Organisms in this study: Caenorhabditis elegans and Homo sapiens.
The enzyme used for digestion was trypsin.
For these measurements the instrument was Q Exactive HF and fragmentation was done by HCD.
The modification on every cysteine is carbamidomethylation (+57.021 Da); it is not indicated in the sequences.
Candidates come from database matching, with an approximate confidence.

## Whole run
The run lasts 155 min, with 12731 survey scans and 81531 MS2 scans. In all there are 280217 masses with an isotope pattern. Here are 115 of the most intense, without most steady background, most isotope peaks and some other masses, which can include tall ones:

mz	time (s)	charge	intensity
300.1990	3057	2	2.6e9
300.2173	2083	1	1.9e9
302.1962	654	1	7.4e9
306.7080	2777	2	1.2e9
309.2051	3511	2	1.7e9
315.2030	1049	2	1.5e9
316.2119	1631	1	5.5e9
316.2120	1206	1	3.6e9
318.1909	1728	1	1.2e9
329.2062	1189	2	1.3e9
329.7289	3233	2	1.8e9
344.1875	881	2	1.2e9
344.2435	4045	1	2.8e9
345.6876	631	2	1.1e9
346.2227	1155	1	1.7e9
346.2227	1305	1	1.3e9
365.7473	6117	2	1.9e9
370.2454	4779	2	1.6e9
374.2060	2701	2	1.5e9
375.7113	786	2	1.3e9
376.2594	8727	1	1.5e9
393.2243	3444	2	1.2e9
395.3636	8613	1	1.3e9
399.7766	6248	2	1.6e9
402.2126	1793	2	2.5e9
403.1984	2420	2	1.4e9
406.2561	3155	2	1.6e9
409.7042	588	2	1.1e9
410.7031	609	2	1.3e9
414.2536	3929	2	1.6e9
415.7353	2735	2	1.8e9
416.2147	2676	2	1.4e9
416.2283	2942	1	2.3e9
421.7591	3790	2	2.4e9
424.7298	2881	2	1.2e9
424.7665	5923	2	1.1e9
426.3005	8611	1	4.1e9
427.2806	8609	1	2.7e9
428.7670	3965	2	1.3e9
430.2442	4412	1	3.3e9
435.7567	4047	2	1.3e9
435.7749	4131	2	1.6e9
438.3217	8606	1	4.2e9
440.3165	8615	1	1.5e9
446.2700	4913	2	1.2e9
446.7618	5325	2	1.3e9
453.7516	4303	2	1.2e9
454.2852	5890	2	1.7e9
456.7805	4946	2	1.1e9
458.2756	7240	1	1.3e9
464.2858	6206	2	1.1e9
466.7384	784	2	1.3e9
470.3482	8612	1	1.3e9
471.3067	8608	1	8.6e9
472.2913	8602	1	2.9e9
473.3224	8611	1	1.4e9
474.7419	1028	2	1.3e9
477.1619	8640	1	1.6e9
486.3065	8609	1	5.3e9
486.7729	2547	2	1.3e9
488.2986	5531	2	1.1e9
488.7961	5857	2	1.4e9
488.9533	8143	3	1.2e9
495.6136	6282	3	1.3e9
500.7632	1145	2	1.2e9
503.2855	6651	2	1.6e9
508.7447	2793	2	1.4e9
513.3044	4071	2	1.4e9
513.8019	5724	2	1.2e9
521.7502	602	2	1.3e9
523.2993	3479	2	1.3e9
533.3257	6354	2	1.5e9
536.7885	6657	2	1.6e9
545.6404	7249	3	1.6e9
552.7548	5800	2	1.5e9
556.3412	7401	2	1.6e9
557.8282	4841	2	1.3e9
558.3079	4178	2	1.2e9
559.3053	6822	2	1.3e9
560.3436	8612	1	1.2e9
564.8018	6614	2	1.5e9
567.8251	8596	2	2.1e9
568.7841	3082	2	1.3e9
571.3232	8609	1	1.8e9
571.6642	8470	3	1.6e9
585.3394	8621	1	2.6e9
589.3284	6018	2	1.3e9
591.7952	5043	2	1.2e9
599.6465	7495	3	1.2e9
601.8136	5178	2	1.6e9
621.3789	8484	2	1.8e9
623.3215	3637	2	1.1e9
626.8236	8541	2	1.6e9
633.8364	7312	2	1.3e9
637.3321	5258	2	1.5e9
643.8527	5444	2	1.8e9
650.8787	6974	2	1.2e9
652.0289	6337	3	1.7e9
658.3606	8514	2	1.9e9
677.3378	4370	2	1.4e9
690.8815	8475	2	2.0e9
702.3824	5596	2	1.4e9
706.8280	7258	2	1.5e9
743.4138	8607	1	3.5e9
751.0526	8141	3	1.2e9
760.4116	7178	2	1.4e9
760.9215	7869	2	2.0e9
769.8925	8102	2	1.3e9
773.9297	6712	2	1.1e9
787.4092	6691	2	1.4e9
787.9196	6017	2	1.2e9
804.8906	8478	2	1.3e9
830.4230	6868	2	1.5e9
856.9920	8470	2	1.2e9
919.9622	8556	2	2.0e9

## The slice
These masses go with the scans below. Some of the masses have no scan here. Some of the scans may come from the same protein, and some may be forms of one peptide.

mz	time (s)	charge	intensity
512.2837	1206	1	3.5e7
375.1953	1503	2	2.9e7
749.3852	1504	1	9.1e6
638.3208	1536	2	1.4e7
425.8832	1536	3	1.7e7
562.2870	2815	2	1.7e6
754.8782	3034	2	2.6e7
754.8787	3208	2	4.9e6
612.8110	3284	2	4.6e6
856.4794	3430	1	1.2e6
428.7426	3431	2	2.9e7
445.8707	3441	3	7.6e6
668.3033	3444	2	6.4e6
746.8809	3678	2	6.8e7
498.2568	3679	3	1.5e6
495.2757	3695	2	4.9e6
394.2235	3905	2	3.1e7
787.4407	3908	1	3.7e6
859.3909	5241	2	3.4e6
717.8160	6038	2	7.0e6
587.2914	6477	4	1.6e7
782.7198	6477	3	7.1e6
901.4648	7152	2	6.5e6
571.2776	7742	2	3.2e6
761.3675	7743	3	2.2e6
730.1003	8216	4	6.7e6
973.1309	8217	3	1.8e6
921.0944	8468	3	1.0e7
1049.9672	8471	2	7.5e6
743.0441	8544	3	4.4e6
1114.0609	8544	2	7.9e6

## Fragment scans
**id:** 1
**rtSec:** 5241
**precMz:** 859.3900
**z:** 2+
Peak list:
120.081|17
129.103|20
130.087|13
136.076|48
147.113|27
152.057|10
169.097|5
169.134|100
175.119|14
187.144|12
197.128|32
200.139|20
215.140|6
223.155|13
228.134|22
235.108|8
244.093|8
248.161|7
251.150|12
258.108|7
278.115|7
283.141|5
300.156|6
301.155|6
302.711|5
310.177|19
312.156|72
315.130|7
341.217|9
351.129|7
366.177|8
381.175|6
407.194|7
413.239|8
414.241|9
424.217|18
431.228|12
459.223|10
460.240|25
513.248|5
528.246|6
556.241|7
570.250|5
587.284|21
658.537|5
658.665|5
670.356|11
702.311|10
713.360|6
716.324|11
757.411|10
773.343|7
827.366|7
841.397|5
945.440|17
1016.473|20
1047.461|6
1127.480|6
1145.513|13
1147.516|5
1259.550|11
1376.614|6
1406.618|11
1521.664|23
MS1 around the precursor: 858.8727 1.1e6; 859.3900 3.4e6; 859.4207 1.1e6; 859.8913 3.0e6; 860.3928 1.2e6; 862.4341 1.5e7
Peaks accounted for:
| m/z | ion |
|---|---|
| 147.113 | y1 +K |
| 310.177 | y2 +Y |
| 424.217 | y3 +N |
| 587.284 | y4 +Y |
| 716.324 | y5 +E |
| 945.440 | y7 +TQ |
| 1016.473 | y8 +A |
| 1145.513 | y9 +E |
| 1259.550 | y10 +N |
| 1406.618 | y11 +F |
| 1521.664 | y12 +D |
| 197.128 | b2 +PV |
| 312.156 | b3 +D |
| 459.223 | b4 +F |
| 702.311 | b6 +NE |
| 773.343 | b7 +A |
| 129.103 | y1-H2O |
| 130.087 | y1-NH3 |
| 407.194 | y3-NH3 |
| 570.250 | y4-NH3 |
| 827.366 | y6-NH3 |
| 1127.480 | y9-H2O |
| 556.241 | b5-NH3 |
| 169.134 | a2 |
| 431.228 | a4 |
| 244.093 | int. NE |
| 258.108 | int. QE |
| 278.115 | int. YN |
| 315.130 | int. NEA |
| 120.081 | F immonium |
| 136.076 | Y immonium |
Likeliest peptide: PVDFNEATQEYNYK, 99%

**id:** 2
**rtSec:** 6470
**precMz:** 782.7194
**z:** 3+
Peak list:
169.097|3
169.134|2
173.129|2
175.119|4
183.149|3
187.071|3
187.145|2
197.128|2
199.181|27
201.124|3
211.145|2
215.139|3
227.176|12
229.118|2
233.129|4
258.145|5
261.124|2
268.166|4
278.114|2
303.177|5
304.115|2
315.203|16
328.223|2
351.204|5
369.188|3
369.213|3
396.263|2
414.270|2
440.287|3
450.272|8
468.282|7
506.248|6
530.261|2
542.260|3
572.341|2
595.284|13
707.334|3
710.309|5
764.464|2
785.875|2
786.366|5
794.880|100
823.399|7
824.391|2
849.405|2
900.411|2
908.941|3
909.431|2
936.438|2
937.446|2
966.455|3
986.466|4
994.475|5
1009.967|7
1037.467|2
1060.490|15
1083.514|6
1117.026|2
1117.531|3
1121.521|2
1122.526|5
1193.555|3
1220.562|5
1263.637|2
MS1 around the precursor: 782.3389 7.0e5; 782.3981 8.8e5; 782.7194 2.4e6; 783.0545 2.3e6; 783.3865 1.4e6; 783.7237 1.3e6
Peaks accounted for:
| m/z | ion |
|---|---|
| 175.119 | y1 +R |
| 303.177 | y3 +AG |
| 595.284 | y5 +YE |
| 710.309 | y6 +D |
| 823.399 | y7 +I |
| 986.466 | y8 +Y |
| 1083.514 | y9 +P |
| 542.260 | y9++ |
| 1220.562 | y10 +H |
| 794.880 | y13++ +PRD |
| 908.941 | y15++ +ID |
| 966.455 | y16++ +D |
| 1009.967 | y17++ +S |
| 1060.490 | y18++ +T |
| 707.334 | y18+++ |
| 1117.026 | y19++ +L |
| 227.176 | b2 +LL |
| 328.223 | b3 +T |
| 1263.637 | b11 |
| 785.875 | y13-H2O++ |
| 786.366 | y13-NH3++ |
| 900.411 | y15-NH3++ |
| 199.181 | a2 |
| 187.145 | int. LT-CO |
| 197.128 | int. LT-H2O |
| 201.124 | int. DI-CO |
| 215.139 | int. LT |
| 229.118 | int. DI |
| 233.129 | int. PY-CO |
| 261.124 | int. PY |
| 304.115 | int. TSD |
| 369.188 | int. DPR |
| 506.248 | int. PRDH |
| 1117.531 | y19++ 13C |
Likeliest peptide: LLTSDIDPRDHPYIDYEAGR, 99%

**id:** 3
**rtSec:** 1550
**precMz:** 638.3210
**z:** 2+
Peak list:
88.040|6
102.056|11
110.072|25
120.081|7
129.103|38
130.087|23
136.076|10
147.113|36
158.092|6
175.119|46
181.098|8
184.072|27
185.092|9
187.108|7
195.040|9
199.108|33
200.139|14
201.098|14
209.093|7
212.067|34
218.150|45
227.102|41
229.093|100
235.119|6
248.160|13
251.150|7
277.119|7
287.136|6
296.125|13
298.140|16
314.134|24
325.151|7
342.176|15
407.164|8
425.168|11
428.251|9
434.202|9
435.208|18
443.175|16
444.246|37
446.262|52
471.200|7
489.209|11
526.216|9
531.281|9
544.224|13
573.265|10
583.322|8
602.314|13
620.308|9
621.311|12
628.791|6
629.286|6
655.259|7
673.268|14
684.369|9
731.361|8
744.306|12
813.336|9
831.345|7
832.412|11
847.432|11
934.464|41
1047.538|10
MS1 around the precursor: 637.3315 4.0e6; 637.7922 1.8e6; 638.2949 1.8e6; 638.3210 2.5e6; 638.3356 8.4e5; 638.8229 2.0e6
Peaks accounted for:
| m/z | ion |
|---|---|
| 147.113 | y1 +K |
| 248.160 | y2 +T |
| 446.262 | y4 +PT |
| 583.322 | y5 +H |
| 684.369 | y6 +T |
| 847.432 | y7 +Y |
| 934.464 | y8 +S |
| 229.093 | b2 +NN |
| 342.176 | b3 +I |
| 129.103 | y1-H2O |
| 130.087 | y1-NH3 |
| 428.251 | y4-H2O |
| 212.067 | b2-NH3 |
| 325.151 | b3-NH3 |
| 201.098 | a2 |
| 489.209 | int. SYTH |
| 110.072 | H immonium |
| 136.076 | Y immonium |
Likeliest peptide: NNISYTHPTTK, 99%

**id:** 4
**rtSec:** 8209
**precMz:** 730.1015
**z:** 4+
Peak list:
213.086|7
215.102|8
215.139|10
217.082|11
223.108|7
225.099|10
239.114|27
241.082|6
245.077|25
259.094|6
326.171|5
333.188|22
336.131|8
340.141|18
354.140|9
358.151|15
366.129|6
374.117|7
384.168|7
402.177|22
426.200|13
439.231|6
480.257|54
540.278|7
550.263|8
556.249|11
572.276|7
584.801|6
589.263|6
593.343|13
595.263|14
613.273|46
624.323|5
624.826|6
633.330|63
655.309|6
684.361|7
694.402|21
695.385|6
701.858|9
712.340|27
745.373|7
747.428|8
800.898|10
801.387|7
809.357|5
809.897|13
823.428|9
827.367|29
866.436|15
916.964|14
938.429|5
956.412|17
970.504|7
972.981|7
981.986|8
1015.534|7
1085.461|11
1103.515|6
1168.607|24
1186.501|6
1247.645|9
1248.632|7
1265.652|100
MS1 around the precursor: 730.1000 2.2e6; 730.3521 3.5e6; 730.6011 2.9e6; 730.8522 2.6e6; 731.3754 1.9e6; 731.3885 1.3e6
Peaks accounted for:
| m/z | ion |
|---|---|
| 333.188 | y3 +GTR |
| 480.257 | y4 +F |
| 593.343 | y5 +L |
| 823.428 | y7 +ET |
| 970.504 | y8 +F |
| 1168.607 | y10 +PT |
| 584.801 | y10++ |
| 1265.652 | y11 +P |
| 633.330 | y11++ |
| 701.858 | y12++ +H |
| 745.373 | y13++ +S |
| 809.897 | y14++ +E |
| 866.436 | y15++ +I |
| 916.964 | y16++ +T |
| 1103.515 | y19++ +DEE |
| 239.114 | b2 +HT |
| 402.177 | b3 +Y |
| 556.249 | b5 +PG |
| 613.273 | b6 +G |
| 712.340 | b7 +V |
| 827.367 | b8 +D |
| 956.412 | b9 +E |
| 1085.461 | b10 +E |
| 1186.501 | b11 +T |
| 1247.645 | y11-H2O |
| 1248.632 | y11-NH3 |
| 624.323 | y11-H2O++ |
| 624.826 | y11-NH3++ |
| 800.898 | y14-H2O++ |
| 801.387 | y14-NH3++ |
| 972.981 | y17-NH3++ |
| 384.168 | b3-H2O |
| 595.263 | b6-H2O |
| 809.357 | b8-H2O |
| 215.102 | int. VD |
| 215.139 | int. TI |
| 217.082 | int. ES |
| 225.099 | int. SH |
| 241.082 | int. EE-H2O |
| 245.077 | int. DE |
| 259.094 | int. EE |
| 336.131 | int. ESH-H2O |
| 354.140 | int. ESH |
| 374.117 | int. DEE |
| 426.200 | int. PGGVD |
Likeliest peptide: HTYPGGVDEETIESHPPTFETLFGTR, 99%

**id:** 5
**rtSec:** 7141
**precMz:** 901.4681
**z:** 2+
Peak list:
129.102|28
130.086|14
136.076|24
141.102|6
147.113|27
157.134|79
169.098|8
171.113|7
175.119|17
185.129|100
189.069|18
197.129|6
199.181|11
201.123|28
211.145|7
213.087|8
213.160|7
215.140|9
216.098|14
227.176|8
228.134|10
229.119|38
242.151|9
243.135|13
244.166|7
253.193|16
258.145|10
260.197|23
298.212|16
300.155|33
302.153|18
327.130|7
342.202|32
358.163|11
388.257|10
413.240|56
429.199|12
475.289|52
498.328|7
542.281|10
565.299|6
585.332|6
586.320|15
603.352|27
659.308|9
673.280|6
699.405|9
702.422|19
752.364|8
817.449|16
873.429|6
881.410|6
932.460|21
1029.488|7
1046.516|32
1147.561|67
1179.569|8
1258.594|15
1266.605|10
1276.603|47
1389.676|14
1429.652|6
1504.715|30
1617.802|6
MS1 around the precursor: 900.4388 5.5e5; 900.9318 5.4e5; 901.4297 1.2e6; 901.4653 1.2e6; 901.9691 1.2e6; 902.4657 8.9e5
Peaks accounted for:
| m/z | ion |
|---|---|
| 147.113 | y1 +K |
| 260.197 | y2 +L |
| 388.257 | y3 +Q |
| 475.289 | y4 +S |
| 603.352 | y5 +Q |
| 702.422 | y6 +V |
| 817.449 | y7 +D |
| 1046.516 | y9 +ND |
| 1147.561 | y10 +T |
| 1276.603 | y11 +E |
| 1389.676 | y12 +L |
| 1504.715 | y13 +D |
| 1617.802 | y14 +I |
| 185.129 | b2 +AL |
| 298.212 | b3 +I |
| 413.240 | b4 +D |
| 129.102 | y1-H2O |
| 130.086 | y1-NH3 |
| 585.332 | y5-H2O |
| 586.320 | y5-NH3 |
| 1029.488 | y9-NH3 |
| 1258.594 | y11-H2O |
| 157.134 | a2 |
| 199.181 | int. LI-CO |
| 201.123 | int. ID-CO |
| 215.140 | int. LE-CO |
| 216.098 | int. TN |
| 227.176 | int. LI |
| 228.134 | int. VQ |
| 229.119 | int. ID |
| 242.151 | int. QL |
| 243.135 | int. LE |
| 342.202 | int. LID |
| 358.163 | int. DLE |
Likeliest peptide: ALIDLETNDDVQSQLK, 99%

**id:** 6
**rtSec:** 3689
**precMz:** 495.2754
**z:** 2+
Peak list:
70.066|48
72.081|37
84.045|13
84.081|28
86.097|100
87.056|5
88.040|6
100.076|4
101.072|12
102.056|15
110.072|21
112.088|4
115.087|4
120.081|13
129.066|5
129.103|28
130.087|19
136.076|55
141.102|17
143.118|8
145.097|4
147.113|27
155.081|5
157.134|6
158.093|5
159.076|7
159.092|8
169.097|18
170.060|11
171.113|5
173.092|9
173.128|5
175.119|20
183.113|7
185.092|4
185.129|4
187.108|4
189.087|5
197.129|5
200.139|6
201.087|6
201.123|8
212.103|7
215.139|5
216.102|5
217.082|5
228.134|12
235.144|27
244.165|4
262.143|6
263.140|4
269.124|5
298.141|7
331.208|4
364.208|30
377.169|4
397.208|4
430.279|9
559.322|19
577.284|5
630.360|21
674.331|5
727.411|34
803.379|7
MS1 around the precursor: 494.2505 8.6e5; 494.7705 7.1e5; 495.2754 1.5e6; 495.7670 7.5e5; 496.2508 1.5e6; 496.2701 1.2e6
Peaks accounted for:
| m/z | ion |
|---|---|
| 175.119 | y1 +R |
| 331.208 | y3 +VG |
| 430.279 | y4 +V |
| 559.322 | y5 +E |
| 630.360 | y6 +A |
| 727.411 | y7 +P |
| 364.208 | y7++ |
| 263.140 | b2 +VY |
| 158.093 | y1-NH3 |
| 235.144 | a2 |
| 298.141 | int. PAE |
| 397.208 | int. PAEV |
| 70.066 | P immonium |
| 72.081 | V immonium |
| 84.045 | E-H2O immonium |
| 102.056 | E immonium |
| 112.088 | R-NH3 immonium |
| 136.076 | Y immonium |
Likeliest peptide: VYPAEVVGR, 99%

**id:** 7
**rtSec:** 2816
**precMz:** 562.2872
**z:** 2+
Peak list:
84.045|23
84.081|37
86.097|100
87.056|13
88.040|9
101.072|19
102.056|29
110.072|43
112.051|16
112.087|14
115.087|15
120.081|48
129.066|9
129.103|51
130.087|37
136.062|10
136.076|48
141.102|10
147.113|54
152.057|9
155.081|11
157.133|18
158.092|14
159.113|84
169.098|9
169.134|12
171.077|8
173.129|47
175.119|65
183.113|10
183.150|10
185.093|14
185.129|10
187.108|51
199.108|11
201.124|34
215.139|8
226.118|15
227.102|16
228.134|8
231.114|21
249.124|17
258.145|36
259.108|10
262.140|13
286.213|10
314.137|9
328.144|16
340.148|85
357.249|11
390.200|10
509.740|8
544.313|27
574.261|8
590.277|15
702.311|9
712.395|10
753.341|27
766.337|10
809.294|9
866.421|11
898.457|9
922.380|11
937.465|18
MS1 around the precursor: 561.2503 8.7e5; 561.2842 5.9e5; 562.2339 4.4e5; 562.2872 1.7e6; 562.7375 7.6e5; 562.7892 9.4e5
Peaks accounted for:
| m/z | ion |
|---|---|
| 147.113 | y1 +K |
| 262.140 | y2 +D |
| 390.200 | y3 +Q |
| 590.277 | y5 +AE |
| 753.341 | y6 +Y |
| 866.421 | y7 +I |
| 937.465 | y8 +A |
| 187.108 | b2 +SV |
| 258.145 | b3 +A |
| 129.103 | y1-H2O |
| 130.087 | y1-NH3 |
| 169.098 | b2-H2O |
| 159.113 | a2 |
| 84.045 | E-H2O immonium |
| 84.081 | K-NH3 immonium |
| 86.097 | L/I immonium |
| 88.040 | D immonium |
| 101.072 | Q immonium |
| 102.056 | E immonium |
| 136.076 | Y immonium |
Likeliest peptide: SVAIYAEQDK, 99%

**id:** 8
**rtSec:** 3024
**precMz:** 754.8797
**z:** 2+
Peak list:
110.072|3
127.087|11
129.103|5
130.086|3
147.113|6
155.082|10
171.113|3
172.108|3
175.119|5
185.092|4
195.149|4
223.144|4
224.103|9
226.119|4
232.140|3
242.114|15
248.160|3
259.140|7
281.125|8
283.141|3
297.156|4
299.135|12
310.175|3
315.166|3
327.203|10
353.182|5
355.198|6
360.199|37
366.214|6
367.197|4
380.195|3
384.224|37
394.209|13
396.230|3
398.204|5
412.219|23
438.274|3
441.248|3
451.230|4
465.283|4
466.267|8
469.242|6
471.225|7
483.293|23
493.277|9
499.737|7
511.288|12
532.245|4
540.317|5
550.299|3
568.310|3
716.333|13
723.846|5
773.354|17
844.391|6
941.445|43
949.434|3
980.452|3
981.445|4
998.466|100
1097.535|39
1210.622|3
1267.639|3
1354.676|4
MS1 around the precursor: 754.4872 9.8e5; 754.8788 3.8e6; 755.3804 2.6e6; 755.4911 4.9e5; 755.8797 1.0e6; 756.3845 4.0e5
Peaks accounted for:
| m/z | ion |
|---|---|
| 175.119 | y1 +R |
| 232.140 | y2 +G |
| 360.199 | y3 +Q |
| 532.245 | y5 +GD |
| 716.333 | y7 +P(ox)A |
| 773.354 | y8 +G |
| 844.391 | y9 +A |
| 941.445 | y10 +P |
| 471.225 | y10++ |
| 998.466 | y11 +G |
| 499.737 | y11++ |
| 1097.535 | y12 +V |
| 1210.622 | y13 +L |
| 1267.639 | y14 +G |
| 1354.676 | y15 +S |
| 155.082 | b2 +GP |
| 242.114 | b3 +S |
| 299.135 | b4 +G |
| 412.219 | b5 +L |
| 511.288 | b6 +V |
| 568.310 | b7 +G |
| 980.452 | y11-H2O |
| 981.445 | y11-NH3 |
| 224.103 | b3-H2O |
| 281.125 | b4-H2O |
| 394.209 | b5-H2O |
| 493.277 | b6-H2O |
| 550.299 | b7-H2O |
| 127.087 | a2 |
| 384.224 | a5 |
| 483.293 | a6 |
| 540.317 | a7 |
| 171.113 | int. GL |
| 185.092 | int. PS |
| 226.119 | int. GPA |
| 283.141 | int. GPAG |
| 327.203 | int. GLVG |
| 355.198 | int. PSGL |
Likeliest peptide: GPSGLVGPAGP(ox)AGDQGR, 75%

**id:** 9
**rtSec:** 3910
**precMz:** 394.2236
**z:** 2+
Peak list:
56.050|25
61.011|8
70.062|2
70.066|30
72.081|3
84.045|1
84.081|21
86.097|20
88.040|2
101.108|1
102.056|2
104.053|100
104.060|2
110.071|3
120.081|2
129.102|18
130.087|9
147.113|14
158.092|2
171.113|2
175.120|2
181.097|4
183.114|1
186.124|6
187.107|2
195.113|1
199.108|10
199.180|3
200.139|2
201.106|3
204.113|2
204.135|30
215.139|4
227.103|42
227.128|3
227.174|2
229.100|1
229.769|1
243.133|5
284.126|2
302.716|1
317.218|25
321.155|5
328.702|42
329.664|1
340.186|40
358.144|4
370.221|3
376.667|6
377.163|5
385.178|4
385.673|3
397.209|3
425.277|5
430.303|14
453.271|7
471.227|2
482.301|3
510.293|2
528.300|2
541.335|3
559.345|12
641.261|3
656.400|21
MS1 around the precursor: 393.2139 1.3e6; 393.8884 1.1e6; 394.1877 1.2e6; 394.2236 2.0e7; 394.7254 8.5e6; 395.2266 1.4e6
Peaks accounted for:
| m/z | ion |
|---|---|
| 147.113 | y1 +K |
| 204.135 | y2 +G |
| 317.218 | y3 +I |
| 430.303 | y4 +I |
| 559.345 | y5 +E |
| 656.400 | y6 +P |
| 328.702 | y6++ |
| 229.100 | b2 +MP |
| 358.144 | b3 +E |
| 471.227 | b4 +I |
| 129.102 | y1-H2O |
| 130.087 | y1-NH3 |
| 186.124 | y2-H2O |
| 187.107 | y2-NH3 |
| 541.335 | y5-H2O |
| 201.106 | a2 |
| 171.113 | int. IG |
| 199.108 | int. PE-CO |
| 199.180 | int. II-CO |
| 215.139 | int. EI-CO |
| 227.103 | int. PE |
| 227.174 | int. II |
| 243.133 | int. EI |
| 340.186 | int. PEI |
| 453.271 | int. PEII |
| 510.293 | int. PEIIG |
| 70.066 | P immonium |
| 84.045 | E-H2O immonium |
| 84.081 | K-NH3 immonium |
| 86.097 | L/I immonium |
| 101.108 | K immonium |
| 102.056 | E immonium |
| 104.053 | M immonium |
Likeliest peptide: MPEIIGK, 99%

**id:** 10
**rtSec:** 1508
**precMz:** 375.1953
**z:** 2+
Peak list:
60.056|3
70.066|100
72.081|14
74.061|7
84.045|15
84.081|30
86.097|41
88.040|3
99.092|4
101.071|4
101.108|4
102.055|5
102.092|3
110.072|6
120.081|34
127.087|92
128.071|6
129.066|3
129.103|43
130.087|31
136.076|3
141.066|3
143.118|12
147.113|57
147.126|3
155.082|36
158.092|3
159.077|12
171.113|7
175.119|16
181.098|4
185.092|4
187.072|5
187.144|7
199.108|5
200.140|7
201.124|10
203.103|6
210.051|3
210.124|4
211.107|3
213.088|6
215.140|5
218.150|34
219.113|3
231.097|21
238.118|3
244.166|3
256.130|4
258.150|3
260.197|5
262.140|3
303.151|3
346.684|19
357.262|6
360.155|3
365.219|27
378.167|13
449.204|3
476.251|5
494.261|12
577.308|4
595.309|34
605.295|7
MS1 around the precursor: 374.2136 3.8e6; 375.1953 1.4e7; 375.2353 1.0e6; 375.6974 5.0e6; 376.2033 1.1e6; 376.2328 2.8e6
Peaks accounted for:
| m/z | ion |
|---|---|
| 147.113 | y1 +K |
| 218.150 | y2 +A |
| 365.219 | y3 +F |
| 494.261 | y4 +E |
| 595.309 | y5 +T |
| 346.684 | y6++ +P |
| 155.082 | b2 +GP |
| 256.130 | b3 +T |
| 129.103 | y1-H2O |
| 130.087 | y1-NH3 |
| 200.140 | y2-H2O |
| 201.124 | y2-NH3 |
| 476.251 | y4-H2O |
| 238.118 | b3-H2O |
| 127.087 | a2 |
| 171.113 | int. PT-CO |
| 181.098 | int. PT-H2O |
| 199.108 | int. PT |
| 203.103 | int. TE-CO |
| 213.088 | int. TE-H2O |
| 219.113 | int. FA |
| 231.097 | int. TE |
| 360.155 | int. TEF-H2O |
| 378.167 | int. TEF |
| 449.204 | int. TEFA |
| 70.066 | P immonium |
| 74.061 | T immonium |
| 84.045 | E-H2O immonium |
| 84.081 | K-NH3 immonium |
| 101.108 | K immonium |
| 102.055 | E immonium |
| 120.081 | F immonium |
Likeliest peptide: GPTEFAK, 99%

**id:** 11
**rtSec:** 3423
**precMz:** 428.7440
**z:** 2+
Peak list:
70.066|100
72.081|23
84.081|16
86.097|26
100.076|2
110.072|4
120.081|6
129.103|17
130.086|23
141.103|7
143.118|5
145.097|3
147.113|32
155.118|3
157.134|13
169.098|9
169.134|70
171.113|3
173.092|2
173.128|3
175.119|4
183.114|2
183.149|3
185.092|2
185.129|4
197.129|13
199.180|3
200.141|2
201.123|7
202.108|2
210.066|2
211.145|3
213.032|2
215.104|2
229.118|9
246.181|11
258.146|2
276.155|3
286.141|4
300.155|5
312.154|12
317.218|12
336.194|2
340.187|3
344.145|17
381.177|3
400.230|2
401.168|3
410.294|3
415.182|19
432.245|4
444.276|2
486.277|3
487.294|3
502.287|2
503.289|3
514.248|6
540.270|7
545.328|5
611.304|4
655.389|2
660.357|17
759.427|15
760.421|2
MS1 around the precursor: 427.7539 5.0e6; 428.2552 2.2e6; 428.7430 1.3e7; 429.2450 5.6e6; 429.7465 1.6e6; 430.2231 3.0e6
Peaks accounted for:
| m/z | ion |
|---|---|
| 147.113 | y1 +K |
| 246.181 | y2 +V |
| 317.218 | y3 +A |
| 432.245 | y4 +D |
| 545.328 | y5 +L |
| 660.357 | y6 +D |
| 759.427 | y7 +V |
| 197.129 | b2 +PV |
| 312.154 | b3 +D |
| 540.270 | b5 +LD |
| 611.304 | b6 +A |
| 129.103 | y1-H2O |
| 130.086 | y1-NH3 |
| 169.134 | a2 |
| 143.118 | int. AV-CO |
| 171.113 | int. AV |
| 201.123 | int. DL-CO |
| 215.104 | int. VD |
| 229.118 | int. DL |
| 286.141 | int. DAV |
| 300.155 | int. LDA |
| 344.145 | int. DLD |
| 415.182 | int. DLDA |
| 70.066 | P immonium |
| 72.081 | V immonium |
| 84.081 | K-NH3 immonium |
| 86.097 | L/I immonium |
Likeliest peptide: PVDLDAVK, 99%

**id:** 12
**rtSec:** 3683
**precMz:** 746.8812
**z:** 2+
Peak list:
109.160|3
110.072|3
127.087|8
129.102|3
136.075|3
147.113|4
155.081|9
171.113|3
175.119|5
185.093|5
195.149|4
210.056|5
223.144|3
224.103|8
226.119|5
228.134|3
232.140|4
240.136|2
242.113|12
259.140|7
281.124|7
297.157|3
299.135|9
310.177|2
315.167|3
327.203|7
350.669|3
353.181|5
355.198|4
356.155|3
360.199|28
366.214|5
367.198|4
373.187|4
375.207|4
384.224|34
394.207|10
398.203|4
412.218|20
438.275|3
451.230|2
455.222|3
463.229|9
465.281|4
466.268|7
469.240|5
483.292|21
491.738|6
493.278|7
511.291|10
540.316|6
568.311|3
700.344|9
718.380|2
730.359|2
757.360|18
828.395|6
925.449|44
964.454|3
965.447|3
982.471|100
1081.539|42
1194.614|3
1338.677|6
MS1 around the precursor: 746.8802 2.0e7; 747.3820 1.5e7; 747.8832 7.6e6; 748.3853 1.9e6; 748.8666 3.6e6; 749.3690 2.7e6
Peaks accounted for:
| m/z | ion |
|---|---|
| 175.119 | y1 +R |
| 232.140 | y2 +G |
| 360.199 | y3 +Q |
| 700.344 | y7 |
| 757.360 | y8 +G |
| 828.395 | y9 +A |
| 925.449 | y10 +P |
| 463.229 | y10++ |
| 982.471 | y11 +G |
| 491.738 | y11++ |
| 1081.539 | y12 +V |
| 1194.614 | y13 +L |
| 1338.677 | y15 +SG |
| 155.081 | b2 +GP |
| 242.113 | b3 +S |
| 299.135 | b4 +G |
| 412.218 | b5 +L |
| 511.291 | b6 +V |
| 568.311 | b7 +G |
| 964.454 | y11-H2O |
| 965.447 | y11-NH3 |
| 224.103 | b3-H2O |
| 281.124 | b4-H2O |
| 394.207 | b5-H2O |
| 493.278 | b6-H2O |
| 127.087 | a2 |
| 384.224 | a5 |
| 483.292 | a6 |
| 540.316 | a7 |
| 171.113 | int. GL |
| 185.093 | int. PS |
| 226.119 | int. GPA |
| 297.157 | int. AGPA |
| 327.203 | int. GLVG |
| 355.198 | int. PSGL |
| 451.230 | int. PAGPAG |
Likeliest peptide: GPSGLVGPAGPAGDQGR, 99%

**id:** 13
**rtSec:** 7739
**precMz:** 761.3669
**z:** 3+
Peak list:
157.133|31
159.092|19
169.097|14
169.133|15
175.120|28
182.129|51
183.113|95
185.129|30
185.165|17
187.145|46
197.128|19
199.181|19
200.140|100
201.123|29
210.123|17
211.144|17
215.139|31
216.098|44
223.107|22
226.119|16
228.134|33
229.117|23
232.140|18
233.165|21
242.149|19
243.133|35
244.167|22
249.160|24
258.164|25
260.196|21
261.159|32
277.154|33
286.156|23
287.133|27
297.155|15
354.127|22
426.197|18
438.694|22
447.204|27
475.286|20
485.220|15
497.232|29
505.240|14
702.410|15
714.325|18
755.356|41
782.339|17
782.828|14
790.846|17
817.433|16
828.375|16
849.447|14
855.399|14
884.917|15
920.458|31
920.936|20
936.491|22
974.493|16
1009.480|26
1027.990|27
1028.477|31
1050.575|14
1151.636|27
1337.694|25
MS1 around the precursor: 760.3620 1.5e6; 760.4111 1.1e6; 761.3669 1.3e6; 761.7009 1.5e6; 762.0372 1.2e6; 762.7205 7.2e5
Peaks accounted for:
| m/z | ion |
|---|---|
| 260.196 | y2 +LK |
| 475.286 | y4 +SQ |
| 702.410 | y6 +VQ |
| 817.433 | y7 +D |
| 714.325 | y12++ |
| 828.375 | y14++ +ID |
| 884.917 | y15++ +L |
| 228.134 | b2 +QV |
| 210.123 | b2-H2O |
| 297.155 | b3-H2O |
| 426.197 | b4-NH3 |
| 497.232 | b5-NH3 |
| 200.140 | a2 |
| 755.356 | p-H2O+++ |
| 287.133 | int. SQA |
Likeliest peptide: QVSQALIDLETNDDVQSQLK, carrying a calcium ion in place of two protons (+37.947 Da) at an undetermined site, 40%

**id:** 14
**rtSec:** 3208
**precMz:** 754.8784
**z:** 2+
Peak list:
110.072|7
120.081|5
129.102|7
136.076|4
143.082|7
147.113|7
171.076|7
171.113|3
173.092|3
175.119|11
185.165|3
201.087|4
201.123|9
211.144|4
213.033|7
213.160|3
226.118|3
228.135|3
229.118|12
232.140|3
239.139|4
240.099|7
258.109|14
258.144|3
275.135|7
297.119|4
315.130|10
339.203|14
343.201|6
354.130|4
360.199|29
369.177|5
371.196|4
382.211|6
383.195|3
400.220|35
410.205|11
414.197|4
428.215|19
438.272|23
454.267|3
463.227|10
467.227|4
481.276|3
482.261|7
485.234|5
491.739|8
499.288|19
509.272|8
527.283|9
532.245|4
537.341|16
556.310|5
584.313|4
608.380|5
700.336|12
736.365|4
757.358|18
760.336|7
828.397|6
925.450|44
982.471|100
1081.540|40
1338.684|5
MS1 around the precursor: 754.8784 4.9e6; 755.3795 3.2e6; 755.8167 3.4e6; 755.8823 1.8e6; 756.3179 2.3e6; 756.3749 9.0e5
Against scan 12, this peptide measures about 15.99 Da heavier. Recurring here: that scan's y8, y9, y10, y10++, y11, y11++, y12 and y15. Moved by the same mass: that scan's b2 to 171.076, b3 to 258.109, b4 to 315.130, b5 to 428.215, b6 to 527.283.
Peaks accounted for:
| m/z | ion |
|---|---|
| 175.119 | y1 +R |
| 232.140 | y2 +G |
| 360.199 | y3 +Q |
| 532.245 | y5 +GD |
| 700.336 | y7 +PA |
| 757.358 | y8 +G |
| 828.397 | y9 +A |
| 925.450 | y10 +P |
| 463.227 | y10++ |
| 982.471 | y11 +G |
| 491.739 | y11++ |
| 1081.540 | y12 +V |
| 1338.684 | y15 +SGL |
| 171.076 | b2 +GP(ox) |
| 258.109 | b3 +S |
| 315.130 | b4 +G |
| 428.215 | b5 +L |
| 527.283 | b6 +V |
| 240.099 | b3-H2O |
| 297.119 | b4-H2O |
| 410.205 | b5-H2O |
| 509.272 | b6-H2O |
| 143.082 | a2 |
| 400.220 | a5 |
| 499.288 | a6 |
| 171.113 | int. GL |
| 173.092 | int. P(ox)S-CO |
| 185.165 | int. LV-CO |
| 201.087 | int. P(ox)S |
| 213.160 | int. LV |
| 226.118 | int. GPA |
| 258.144 | int. SGL |
| 371.196 | int. P(ox)SGL |
Likeliest peptide: GP(ox)SGLVGPAGPAGDQGR, 75%

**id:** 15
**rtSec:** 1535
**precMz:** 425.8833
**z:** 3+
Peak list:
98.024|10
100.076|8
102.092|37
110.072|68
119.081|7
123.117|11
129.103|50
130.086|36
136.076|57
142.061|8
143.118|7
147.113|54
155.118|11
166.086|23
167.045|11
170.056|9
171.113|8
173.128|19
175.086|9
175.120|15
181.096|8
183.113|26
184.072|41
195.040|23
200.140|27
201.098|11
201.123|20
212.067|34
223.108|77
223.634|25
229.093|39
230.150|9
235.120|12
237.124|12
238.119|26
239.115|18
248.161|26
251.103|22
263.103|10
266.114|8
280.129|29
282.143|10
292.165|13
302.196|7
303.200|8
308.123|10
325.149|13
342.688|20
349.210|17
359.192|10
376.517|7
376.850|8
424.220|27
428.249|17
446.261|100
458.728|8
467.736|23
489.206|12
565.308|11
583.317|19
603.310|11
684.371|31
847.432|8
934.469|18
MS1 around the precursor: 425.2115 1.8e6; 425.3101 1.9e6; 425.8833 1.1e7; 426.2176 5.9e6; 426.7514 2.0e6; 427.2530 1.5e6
The same neutral mass as scan 3, in a different charge state and at about the same time. Shared peaks include that scan's b2, y1, y2, y4, y5, y6, y7 and y8.
Peaks accounted for:
| m/z | ion |
|---|---|
| 147.113 | y1 +K |
| 248.161 | y2 +T |
| 349.210 | y3 +T |
| 446.261 | y4 +P |
| 223.634 | y4++ |
| 583.317 | y5 +H |
| 292.165 | y5++ |
| 684.371 | y6 +T |
| 342.688 | y6++ |
| 847.432 | y7 +Y |
| 424.220 | y7++ |
| 934.469 | y8 +S |
| 467.736 | y8++ |
| 229.093 | b2 +NN |
| 129.103 | y1-H2O |
| 130.086 | y1-NH3 |
| 230.150 | y2-H2O |
| 428.249 | y4-H2O |
| 565.308 | y5-H2O |
| 458.728 | y8-H2O++ |
| 212.067 | b2-NH3 |
| 325.149 | b3-NH3 |
| 201.098 | a2 |
| 173.128 | int. IS-CO |
| 183.113 | int. IS-H2O |
| 201.123 | int. IS |
| 223.108 | int. SY-CO |
| 235.120 | int. HP |
| 239.115 | int. TH |
| 251.103 | int. SY |
| 489.206 | int. SYTH |
| 110.072 | H immonium |
| 136.076 | Y immonium |
Likeliest peptide: NNISYTHPTTK, 99%

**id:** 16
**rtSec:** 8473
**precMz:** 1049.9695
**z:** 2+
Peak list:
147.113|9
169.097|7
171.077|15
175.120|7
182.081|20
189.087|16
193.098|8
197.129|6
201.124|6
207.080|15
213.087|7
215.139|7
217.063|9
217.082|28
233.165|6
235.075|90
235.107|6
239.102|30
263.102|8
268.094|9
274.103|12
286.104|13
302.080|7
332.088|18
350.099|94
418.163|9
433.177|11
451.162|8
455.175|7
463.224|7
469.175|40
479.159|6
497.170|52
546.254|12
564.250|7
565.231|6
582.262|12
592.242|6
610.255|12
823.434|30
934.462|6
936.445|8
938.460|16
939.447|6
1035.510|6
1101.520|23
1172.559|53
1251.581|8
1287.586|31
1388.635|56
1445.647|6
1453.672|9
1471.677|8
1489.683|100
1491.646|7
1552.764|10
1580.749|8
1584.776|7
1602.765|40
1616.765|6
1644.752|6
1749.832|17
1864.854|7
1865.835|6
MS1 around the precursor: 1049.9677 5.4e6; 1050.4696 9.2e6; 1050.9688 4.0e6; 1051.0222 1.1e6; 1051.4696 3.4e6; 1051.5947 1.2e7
Peaks accounted for:
| m/z | ion |
|---|---|
| 182.081 | y1 +Y |
| 239.102 | y2 +G |
| 455.175 | y4 +SE |
| 823.434 | y7 +RLV |
| 938.460 | y8 +D |
| 1101.520 | y9 +Y |
| 1172.559 | y10 +A |
| 1287.586 | y11 +D |
| 1388.635 | y12 +T |
| 1489.683 | y13 +T |
| 1602.765 | y14 +L |
| 1749.832 | y15 +F |
| 1864.854 | y16 +D |
| 235.075 | b2 +M(ox)S |
| 350.099 | b3 +D |
| 497.170 | b4 +F |
| 610.255 | b5 +L |
| 1644.752 | b14 |
| 1471.677 | y13-H2O |
| 171.077 | b2-CH4SO |
| 217.063 | b2-H2O |
| 286.104 | b3-CH4SO |
| 332.088 | b3-H2O |
| 479.159 | b4-H2O |
| 546.254 | b5-CH4SO |
| 592.242 | b5-H2O |
| 207.080 | a2 |
| 469.175 | a4 |
| 582.262 | a5 |
| 1616.765 | a14 |
| 189.087 | int. TD-CO |
| 197.129 | int. LT-H2O |
| 215.139 | int. LT |
| 217.082 | int. TD |
| 235.107 | int. AY |
| 263.102 | int. DF |
| 274.103 | int. SEG |
Likeliest peptide: M(ox)SDFLTTDAYDRLVSEGY, 99%

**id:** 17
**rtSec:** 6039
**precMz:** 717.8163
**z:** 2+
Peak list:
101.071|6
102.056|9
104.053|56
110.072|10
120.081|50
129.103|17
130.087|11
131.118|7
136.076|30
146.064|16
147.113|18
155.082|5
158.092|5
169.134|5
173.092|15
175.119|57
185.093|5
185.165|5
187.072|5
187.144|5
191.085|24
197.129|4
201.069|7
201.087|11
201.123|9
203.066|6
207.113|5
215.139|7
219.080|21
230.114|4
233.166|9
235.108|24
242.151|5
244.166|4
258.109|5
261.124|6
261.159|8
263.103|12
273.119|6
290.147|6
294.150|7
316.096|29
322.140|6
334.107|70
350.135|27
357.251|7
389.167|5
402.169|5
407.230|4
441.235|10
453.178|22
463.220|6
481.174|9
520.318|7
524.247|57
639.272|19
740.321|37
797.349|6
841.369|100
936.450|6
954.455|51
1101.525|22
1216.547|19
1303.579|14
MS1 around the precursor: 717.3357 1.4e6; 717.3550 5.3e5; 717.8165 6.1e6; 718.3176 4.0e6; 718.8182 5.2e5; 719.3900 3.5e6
Peaks accounted for:
| m/z | ion |
|---|---|
| 175.119 | y1 +R |
| 290.147 | y2 +D |
| 524.247 | y4 +AY |
| 639.272 | y5 +D |
| 740.321 | y6 +T |
| 841.369 | y7 +T |
| 954.455 | y8 +L |
| 1101.525 | y9 +F |
| 1216.547 | y10 +D |
| 1303.579 | y11 +S |
| 219.080 | b2 +MS |
| 334.107 | b3 +D |
| 481.174 | b4 +F |
| 158.092 | y1-NH3 |
| 273.119 | y2-NH3 |
| 936.450 | y8-H2O |
| 201.069 | b2-H2O |
| 316.096 | b3-H2O |
| 191.085 | a2 |
| 453.178 | a4 |
| 187.072 | int. DA |
| 187.144 | int. LT-CO |
| 197.129 | int. LT-H2O |
| 203.066 | int. SD |
| 207.113 | int. AY-CO |
| 215.139 | int. LT |
| 233.166 | int. FL-CO |
| 235.108 | int. AY |
| 261.159 | int. FL |
| 263.103 | int. DF |
| 350.135 | int. SDF |
| 389.167 | int. TTDA |
| 463.220 | int. SDFL |
| 104.053 | M immonium |
| 120.081 | F immonium |
| 136.076 | Y immonium |
Likeliest peptide: MSDFLTTDAYDR, 99%

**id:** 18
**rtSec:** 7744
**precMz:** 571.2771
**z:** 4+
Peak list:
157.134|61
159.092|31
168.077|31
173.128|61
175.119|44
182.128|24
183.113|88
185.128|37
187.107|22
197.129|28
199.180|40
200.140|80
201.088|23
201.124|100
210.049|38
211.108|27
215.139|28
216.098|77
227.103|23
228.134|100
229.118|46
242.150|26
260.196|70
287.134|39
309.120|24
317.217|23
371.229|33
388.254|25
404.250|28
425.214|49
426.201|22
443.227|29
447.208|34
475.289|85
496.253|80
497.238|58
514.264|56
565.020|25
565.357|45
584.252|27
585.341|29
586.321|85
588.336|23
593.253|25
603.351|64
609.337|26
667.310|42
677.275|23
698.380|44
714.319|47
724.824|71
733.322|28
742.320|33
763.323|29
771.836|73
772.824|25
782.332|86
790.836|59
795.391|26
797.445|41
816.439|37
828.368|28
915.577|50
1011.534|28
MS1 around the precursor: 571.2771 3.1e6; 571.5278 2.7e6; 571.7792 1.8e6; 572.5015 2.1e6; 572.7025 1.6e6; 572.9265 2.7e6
Relative to scan 5, this peptide measures about 480.16 Da heavier. Shared peaks include scan 5's y2, y3, y4 and y5.
Peaks accounted for:
| m/z | ion |
|---|---|
| 260.196 | y2 +LK |
| 388.254 | y3 +Q |
| 475.289 | y4 +S |
| 603.351 | y5 +Q |
| 593.253 | y10++ |
| 714.319 | y12++ +LE |
| 771.836 | y13++ +D |
| 828.368 | y14++ +I |
| 228.134 | b2 +QV |
| 443.227 | b4 +SQ |
| 514.264 | b5 +A |
| 371.229 | y3-NH3 |
| 585.341 | y5-H2O |
| 586.321 | y5-NH3 |
| 584.252 | y10-H2O++ |
| 763.323 | y13-NH3++ |
| 211.108 | b2-NH3 |
| 425.214 | b4-H2O |
| 426.201 | b4-NH3 |
| 496.253 | b5-H2O |
| 497.238 | b5-NH3 |
| 609.337 | b6-H2O |
| 200.140 | a2 |
| 157.134 | int. AL-CO |
| 185.128 | int. AL |
| 187.107 | int. VS |
| 201.124 | int. ID-CO |
| 216.098 | int. SQ |
| 229.118 | int. ID |
| 242.150 | int. QL |
| 287.134 | int. SQA |
Likeliest peptide: QVSQALIDLETNDDVQSQLK and a calcium ion in place of two protons (+37.947 Da), position not fixed by the fragments, 90%

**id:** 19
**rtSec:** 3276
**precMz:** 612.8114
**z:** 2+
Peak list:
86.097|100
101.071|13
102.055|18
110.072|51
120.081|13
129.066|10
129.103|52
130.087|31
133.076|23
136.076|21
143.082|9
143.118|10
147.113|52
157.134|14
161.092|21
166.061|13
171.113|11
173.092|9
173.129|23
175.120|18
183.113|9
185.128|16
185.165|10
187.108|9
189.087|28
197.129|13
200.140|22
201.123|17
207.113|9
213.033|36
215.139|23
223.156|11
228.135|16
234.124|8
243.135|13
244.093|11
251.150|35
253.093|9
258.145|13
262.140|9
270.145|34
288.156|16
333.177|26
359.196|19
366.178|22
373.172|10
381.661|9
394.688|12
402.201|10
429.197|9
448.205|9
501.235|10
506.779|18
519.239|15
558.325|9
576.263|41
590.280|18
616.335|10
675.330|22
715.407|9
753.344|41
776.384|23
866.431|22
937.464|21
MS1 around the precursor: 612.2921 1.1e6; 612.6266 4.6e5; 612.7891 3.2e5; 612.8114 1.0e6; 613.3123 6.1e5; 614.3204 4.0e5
Against scan 7, this peptide measures about 101.05 Da heavier. Shared peaks include scan 7's y1, y2, y5, y6, y7 and y8. Moved by the same mass: that scan's b2 to 288.156 (b3 here), b3 to 359.196 (b4 here).
Peaks accounted for:
| m/z | ion |
|---|---|
| 147.113 | y1 +K |
| 262.140 | y2 +D |
| 519.239 | y4 +EQ |
| 590.280 | y5 +A |
| 753.344 | y6 +Y |
| 866.431 | y7 +I |
| 937.464 | y8 +A |
| 189.087 | b2 +TS |
| 288.156 | b3 +V |
| 359.196 | b4 +A |
| 129.103 | y1-H2O |
| 130.087 | y1-NH3 |
| 373.172 | y3-NH3 |
| 501.235 | y4-H2O |
| 270.145 | b3-H2O |
| 161.092 | a2 |
| 258.145 | int. SVA |
| 86.097 | L/I immonium |
| 101.071 | Q immonium |
| 102.055 | E immonium |
| 136.076 | Y immonium |
Likeliest peptide: TSVAIYAEQDK, 99%

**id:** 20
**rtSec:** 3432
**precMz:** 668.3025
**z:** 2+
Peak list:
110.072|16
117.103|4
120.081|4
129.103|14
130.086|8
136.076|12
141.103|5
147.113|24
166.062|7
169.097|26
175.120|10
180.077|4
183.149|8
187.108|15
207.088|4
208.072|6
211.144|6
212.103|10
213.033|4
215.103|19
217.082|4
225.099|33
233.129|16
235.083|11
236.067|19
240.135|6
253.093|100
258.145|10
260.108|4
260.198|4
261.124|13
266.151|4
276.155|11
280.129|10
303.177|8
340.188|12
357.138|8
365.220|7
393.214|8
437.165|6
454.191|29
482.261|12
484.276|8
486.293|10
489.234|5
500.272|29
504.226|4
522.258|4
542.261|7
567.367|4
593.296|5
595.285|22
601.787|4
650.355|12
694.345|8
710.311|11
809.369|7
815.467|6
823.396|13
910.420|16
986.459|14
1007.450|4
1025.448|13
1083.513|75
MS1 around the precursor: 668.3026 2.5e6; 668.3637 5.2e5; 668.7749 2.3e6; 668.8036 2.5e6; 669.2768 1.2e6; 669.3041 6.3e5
Compared with scan 2, the neutral mass is about 1010.55 Da lighter. Shared peaks include that scan's y1, y3, y5, y6, y7, y8, y9 and y9++. Shifted by that mass: scan 2's b11 to 253.093 (b2 here).
Peaks accounted for:
| m/z | ion |
|---|---|
| 175.120 | y1 +R |
| 303.177 | y3 +AG |
| 595.285 | y5 +YE |
| 710.311 | y6 +D |
| 823.396 | y7 +I |
| 986.459 | y8 +Y |
| 1083.513 | y9 +P |
| 542.261 | y9++ |
| 253.093 | b2 +DH |
| 601.787 | y10-H2O++ |
| 235.083 | b2-H2O |
| 225.099 | a2 |
| 233.129 | int. PY-CO |
| 261.124 | int. PY |
| 489.234 | int. PYID |
| 110.072 | H immonium |
| 136.076 | Y immonium |
Likeliest peptide: DHPYIDYEAGR, 99%

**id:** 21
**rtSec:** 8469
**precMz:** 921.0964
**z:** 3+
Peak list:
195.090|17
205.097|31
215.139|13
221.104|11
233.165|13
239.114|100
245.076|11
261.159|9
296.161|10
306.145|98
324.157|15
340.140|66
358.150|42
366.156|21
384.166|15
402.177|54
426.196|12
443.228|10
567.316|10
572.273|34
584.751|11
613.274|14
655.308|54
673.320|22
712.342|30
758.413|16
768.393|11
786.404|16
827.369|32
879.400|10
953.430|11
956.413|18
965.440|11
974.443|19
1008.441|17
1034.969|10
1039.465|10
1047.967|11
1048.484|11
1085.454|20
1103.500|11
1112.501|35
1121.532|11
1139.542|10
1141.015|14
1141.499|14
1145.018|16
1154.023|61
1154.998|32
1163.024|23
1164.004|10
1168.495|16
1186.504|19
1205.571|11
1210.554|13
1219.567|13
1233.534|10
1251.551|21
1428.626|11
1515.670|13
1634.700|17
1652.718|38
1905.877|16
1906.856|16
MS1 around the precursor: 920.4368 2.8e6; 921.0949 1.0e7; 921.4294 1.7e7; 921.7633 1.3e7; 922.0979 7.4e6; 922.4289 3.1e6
Compared with scan 4, this peptide measures about 156.11 Da lighter. Recurring here: scan 4's b2, b3, b6, b7, b8, b9, b10 and b11.
Peaks accounted for:
| m/z | ion |
|---|---|
| 324.157 | y3 +FGT |
| 1103.500 | y20++ |
| 239.114 | b2 +HT |
| 402.177 | b3 +Y |
| 613.274 | b6 +PGG |
| 712.342 | b7 +V |
| 827.369 | b8 +D |
| 956.413 | b9 +E |
| 1085.454 | b10 +E |
| 1186.504 | b11 +T |
| 1428.626 | b13 +IE |
| 1515.670 | b14 +S |
| 1652.718 | b15 +H |
| 974.443 | b18++ +PPT |
| 1047.967 | b19++ +F |
| 1112.501 | b20++ +E |
| 1163.024 | b21++ +T |
| 1219.567 | b22++ +L |
| 306.145 | y3-H2O |
| 221.104 | b2-H2O |
| 384.166 | b3-H2O |
| 1168.495 | b11-H2O |
| 584.751 | b11-H2O++ |
| 1634.700 | b15-H2O |
| 965.440 | b18-H2O++ |
| 1154.023 | b21-H2O++ |
| 1210.554 | b22-H2O++ |
| 205.097 | int. FG |
| 215.139 | int. TI |
| 233.165 | int. LF-CO |
| 245.076 | int. DE |
| 261.159 | int. LF |
| 296.161 | int. PPT |
| 426.196 | int. PGGVD |
| 443.228 | int. PPTF |
| 572.273 | int. PPTFE |
| 673.320 | int. PPTFET |
Likeliest peptide: HTYPGGVDEETIESHPPTFETLFGT, 99%

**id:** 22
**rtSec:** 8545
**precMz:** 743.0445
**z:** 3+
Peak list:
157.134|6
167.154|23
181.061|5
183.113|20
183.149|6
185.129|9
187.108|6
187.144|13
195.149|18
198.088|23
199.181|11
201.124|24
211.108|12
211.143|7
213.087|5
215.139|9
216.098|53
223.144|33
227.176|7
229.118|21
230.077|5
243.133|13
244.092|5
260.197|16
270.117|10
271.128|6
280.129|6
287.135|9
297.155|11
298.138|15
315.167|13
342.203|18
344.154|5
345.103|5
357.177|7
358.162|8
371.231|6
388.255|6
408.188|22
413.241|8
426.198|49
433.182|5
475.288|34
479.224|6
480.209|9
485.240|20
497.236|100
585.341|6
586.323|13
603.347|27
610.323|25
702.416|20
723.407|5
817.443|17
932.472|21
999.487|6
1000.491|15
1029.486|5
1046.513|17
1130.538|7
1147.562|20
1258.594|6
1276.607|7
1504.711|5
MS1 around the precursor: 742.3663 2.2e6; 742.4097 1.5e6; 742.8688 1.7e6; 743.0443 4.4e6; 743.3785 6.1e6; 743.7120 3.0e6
Compared with scan 18, the neutral mass is about 54.97 Da lighter. Recurring here: that scan's y2, y3, y4 and y5.
Peaks accounted for:
| m/z | ion |
|---|---|
| 260.197 | y2 +LK |
| 388.255 | y3 +Q |
| 475.288 | y4 +S |
| 603.347 | y5 +Q |
| 702.416 | y6 +V |
| 817.443 | y7 +D |
| 932.472 | y8 +D |
| 1046.513 | y9 +N |
| 1147.562 | y10 +T |
| 1276.607 | y11 +E |
| 1504.711 | y13 +DL |
| 211.108 | b2 +(pyro)-QV |
| 298.138 | b3 +S |
| 426.198 | b4 +Q |
| 497.236 | b5 +A |
| 610.323 | b6 +L |
| 723.407 | b7 +I |
| 371.231 | y3-NH3 |
| 585.341 | y5-H2O |
| 586.323 | y5-NH3 |
| 1029.486 | y9-NH3 |
| 1130.538 | y10-NH3 |
| 1258.594 | y11-H2O |
| 1000.491 | y18-NH3++ |
| 280.129 | b3-H2O |
| 408.188 | b4-H2O |
| 479.224 | b5-H2O |
| 480.209 | b5-NH3 |
| 183.113 | a2 |
| 157.134 | int. AL-CO |
| 185.129 | int. AL |
| 187.108 | int. VS |
| 198.088 | int. SQ-H2O |
| 199.181 | int. LI-CO |
| 201.124 | int. ID-CO |
| 215.139 | int. LE-CO |
| 216.098 | int. SQ |
| 227.176 | int. LI |
| 229.118 | int. ID |
| 230.077 | int. ND |
| 243.133 | int. LE |
| 287.135 | int. SQA |
| 297.155 | int. VSQ-H2O |
| 315.167 | int. VSQ |
| 342.203 | int. LID |
| 344.154 | int. QSQ |
| 345.103 | int. NDD |
| 358.162 | int. DLE |
| 413.241 | int. ALID |
Likeliest peptide: (pyro)-QVSQALIDLETNDDVQSQLK, 99%

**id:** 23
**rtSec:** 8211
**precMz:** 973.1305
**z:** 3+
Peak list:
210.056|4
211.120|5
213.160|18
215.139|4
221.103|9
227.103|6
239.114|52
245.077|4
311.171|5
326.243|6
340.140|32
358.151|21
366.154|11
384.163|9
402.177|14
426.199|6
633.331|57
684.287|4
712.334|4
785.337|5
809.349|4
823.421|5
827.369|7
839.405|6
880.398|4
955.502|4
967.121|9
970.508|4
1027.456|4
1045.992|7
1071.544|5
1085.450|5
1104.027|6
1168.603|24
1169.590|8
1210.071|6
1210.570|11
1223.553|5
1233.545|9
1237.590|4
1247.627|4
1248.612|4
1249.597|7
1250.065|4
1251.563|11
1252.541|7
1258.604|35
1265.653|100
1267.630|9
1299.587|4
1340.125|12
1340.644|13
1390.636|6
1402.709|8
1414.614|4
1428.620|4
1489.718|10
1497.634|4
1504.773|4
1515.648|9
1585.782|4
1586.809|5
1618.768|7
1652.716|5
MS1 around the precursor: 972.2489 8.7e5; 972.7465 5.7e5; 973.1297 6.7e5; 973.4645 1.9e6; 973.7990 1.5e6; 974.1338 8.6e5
The same neutral mass as scan 4, at another charge and at about the same time. Recurring here: that scan's b7, b8, b10, y7, y8, y10, y11 and y11++.
Peaks accounted for:
| m/z | ion |
|---|---|
| 823.421 | y7 |
| 970.508 | y8 +F |
| 1071.544 | y9 +T |
| 1168.603 | y10 +P |
| 1265.653 | y11 +P |
| 633.331 | y11++ |
| 1402.709 | y12 +H |
| 1489.718 | y13 +S |
| 1618.768 | y14 +E |
| 1045.992 | y18++ |
| 1210.071 | y22++ |
| 1258.604 | y23++ +P |
| 839.405 | y23+++ |
| 1340.125 | y24++ +Y |
| 1390.636 | y25++ +T |
| 239.114 | b2 +HT |
| 402.177 | b3 +Y |
| 712.334 | b7 |
| 827.369 | b8 +D |
| 1085.450 | b10 +EE |
| 1299.587 | b12 +TI |
| 1428.620 | b13 +E |
| 1515.648 | b14 +S |
| 1652.716 | b15 +H |
| 1247.627 | y11-H2O |
| 1248.612 | y11-NH3 |
| 1249.597 | y23-H2O++ |
| 1250.065 | y23-NH3++ |
| 221.103 | b2-H2O |
| 384.163 | b3-H2O |
| 809.349 | b8-H2O |
| 1497.634 | b14-H2O |
| 1210.570 | b22-H2O++ |
| 211.120 | a2 |
| 967.121 | p-H2O+++ |
| 215.139 | int. TI |
| 245.077 | int. DE |
| 311.171 | int. PGGV |
| 426.199 | int. PGGVD |
Likeliest peptide: HTYPGGVDEETIESHPPTFETLFGTR, 99%

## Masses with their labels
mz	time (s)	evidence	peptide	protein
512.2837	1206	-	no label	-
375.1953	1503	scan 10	GPTEFAK	pyc-1
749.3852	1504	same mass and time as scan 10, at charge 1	GPTEFAK	pyc-1
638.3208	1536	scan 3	NNISYTHPTTK	icl-1
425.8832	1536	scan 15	NNISYTHPTTK	icl-1
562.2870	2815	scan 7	SVAIYAEQDK	pyc-1
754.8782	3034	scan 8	GPSGLVGPAGP(ox)AGDQGR (uncertain)	col-8, if the peptide is right
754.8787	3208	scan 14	GP(ox)SGLVGPAGPAGDQGR (uncertain)	col-8, if the peptide is right
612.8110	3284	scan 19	TSVAIYAEQDK	pyc-1
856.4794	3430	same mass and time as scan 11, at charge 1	PVDLDAVK	pyc-1
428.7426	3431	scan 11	PVDLDAVK	pyc-1
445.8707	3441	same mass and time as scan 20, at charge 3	DHPYIDYEAGR	icl-1
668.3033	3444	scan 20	DHPYIDYEAGR	icl-1
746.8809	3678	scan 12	GPSGLVGPAGPAGDQGR	col-8
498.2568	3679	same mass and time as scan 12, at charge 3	GPSGLVGPAGPAGDQGR	col-8
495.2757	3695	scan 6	VYPAEVVGR	rps-7
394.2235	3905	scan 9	MPEIIGK	rps-7
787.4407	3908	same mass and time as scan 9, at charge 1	MPEIIGK	rps-7
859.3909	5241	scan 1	PVDFNEATQEYNYK	pat-12
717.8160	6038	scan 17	MSDFLTTDAYDR	icl-1
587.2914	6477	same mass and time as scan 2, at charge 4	LLTSDIDPRDHPYIDYEAGR	icl-1
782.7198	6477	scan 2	LLTSDIDPRDHPYIDYEAGR	icl-1
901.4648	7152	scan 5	ALIDLETNDDVQSQLK	rps-7
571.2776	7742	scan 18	QVSQALIDLETNDDVQSQLK with a calcium ion in place of two protons (+37.947 Da) (unlocalised)	rps-7
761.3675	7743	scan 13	QVSQALIDLETNDDVQSQLK with a calcium ion in place of two protons (+37.947 Da); the site is not settled (only a guess)	rps-7, if the peptide is right
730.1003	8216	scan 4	HTYPGGVDEETIESHPPTFETLFGTR	col-8
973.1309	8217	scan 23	HTYPGGVDEETIESHPPTFETLFGTR	col-8
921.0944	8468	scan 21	HTYPGGVDEETIESHPPTFETLFGT	col-8
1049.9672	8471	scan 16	M(ox)SDFLTTDAYDRLVSEGY	icl-1
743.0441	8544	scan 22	(pyro)-QVSQALIDLETNDDVQSQLK	rps-7
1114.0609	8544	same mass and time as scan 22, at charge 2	(pyro)-QVSQALIDLETNDDVQSQLK	rps-7

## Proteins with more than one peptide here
- Scans 2, 3, 15, 16, 17 and 20: 5 peptides of Bifunctional glyoxylate cycle protein (icl-1, Q10663). These scans cover residues 235-254, 576-586 and 951-968 of its 968 residues.
- Scans 4, 12, 21 and 23: 3 peptides of Cuticle collagen 8 (col-8, P18833). These scans cover residues 48-73 and 147-163 of its 282 residues. Scans 8 and 14 may belong here too.
- Scans 5, 6, 9, 18 and 22: 4 peptides of Small ribosomal subunit protein eS7 (rps-7, Q23312). These scans cover residues 1-7, 22-41 and 134-142 of its 194 residues. Scan 13 may belong here too.
- Scans 7, 10, 11 and 19: 4 peptides of Pyruvate carboxylase 1 (pyc-1, O17732). These scans cover residues 57-67, 545-551 and 980-987 of its 1175 residues.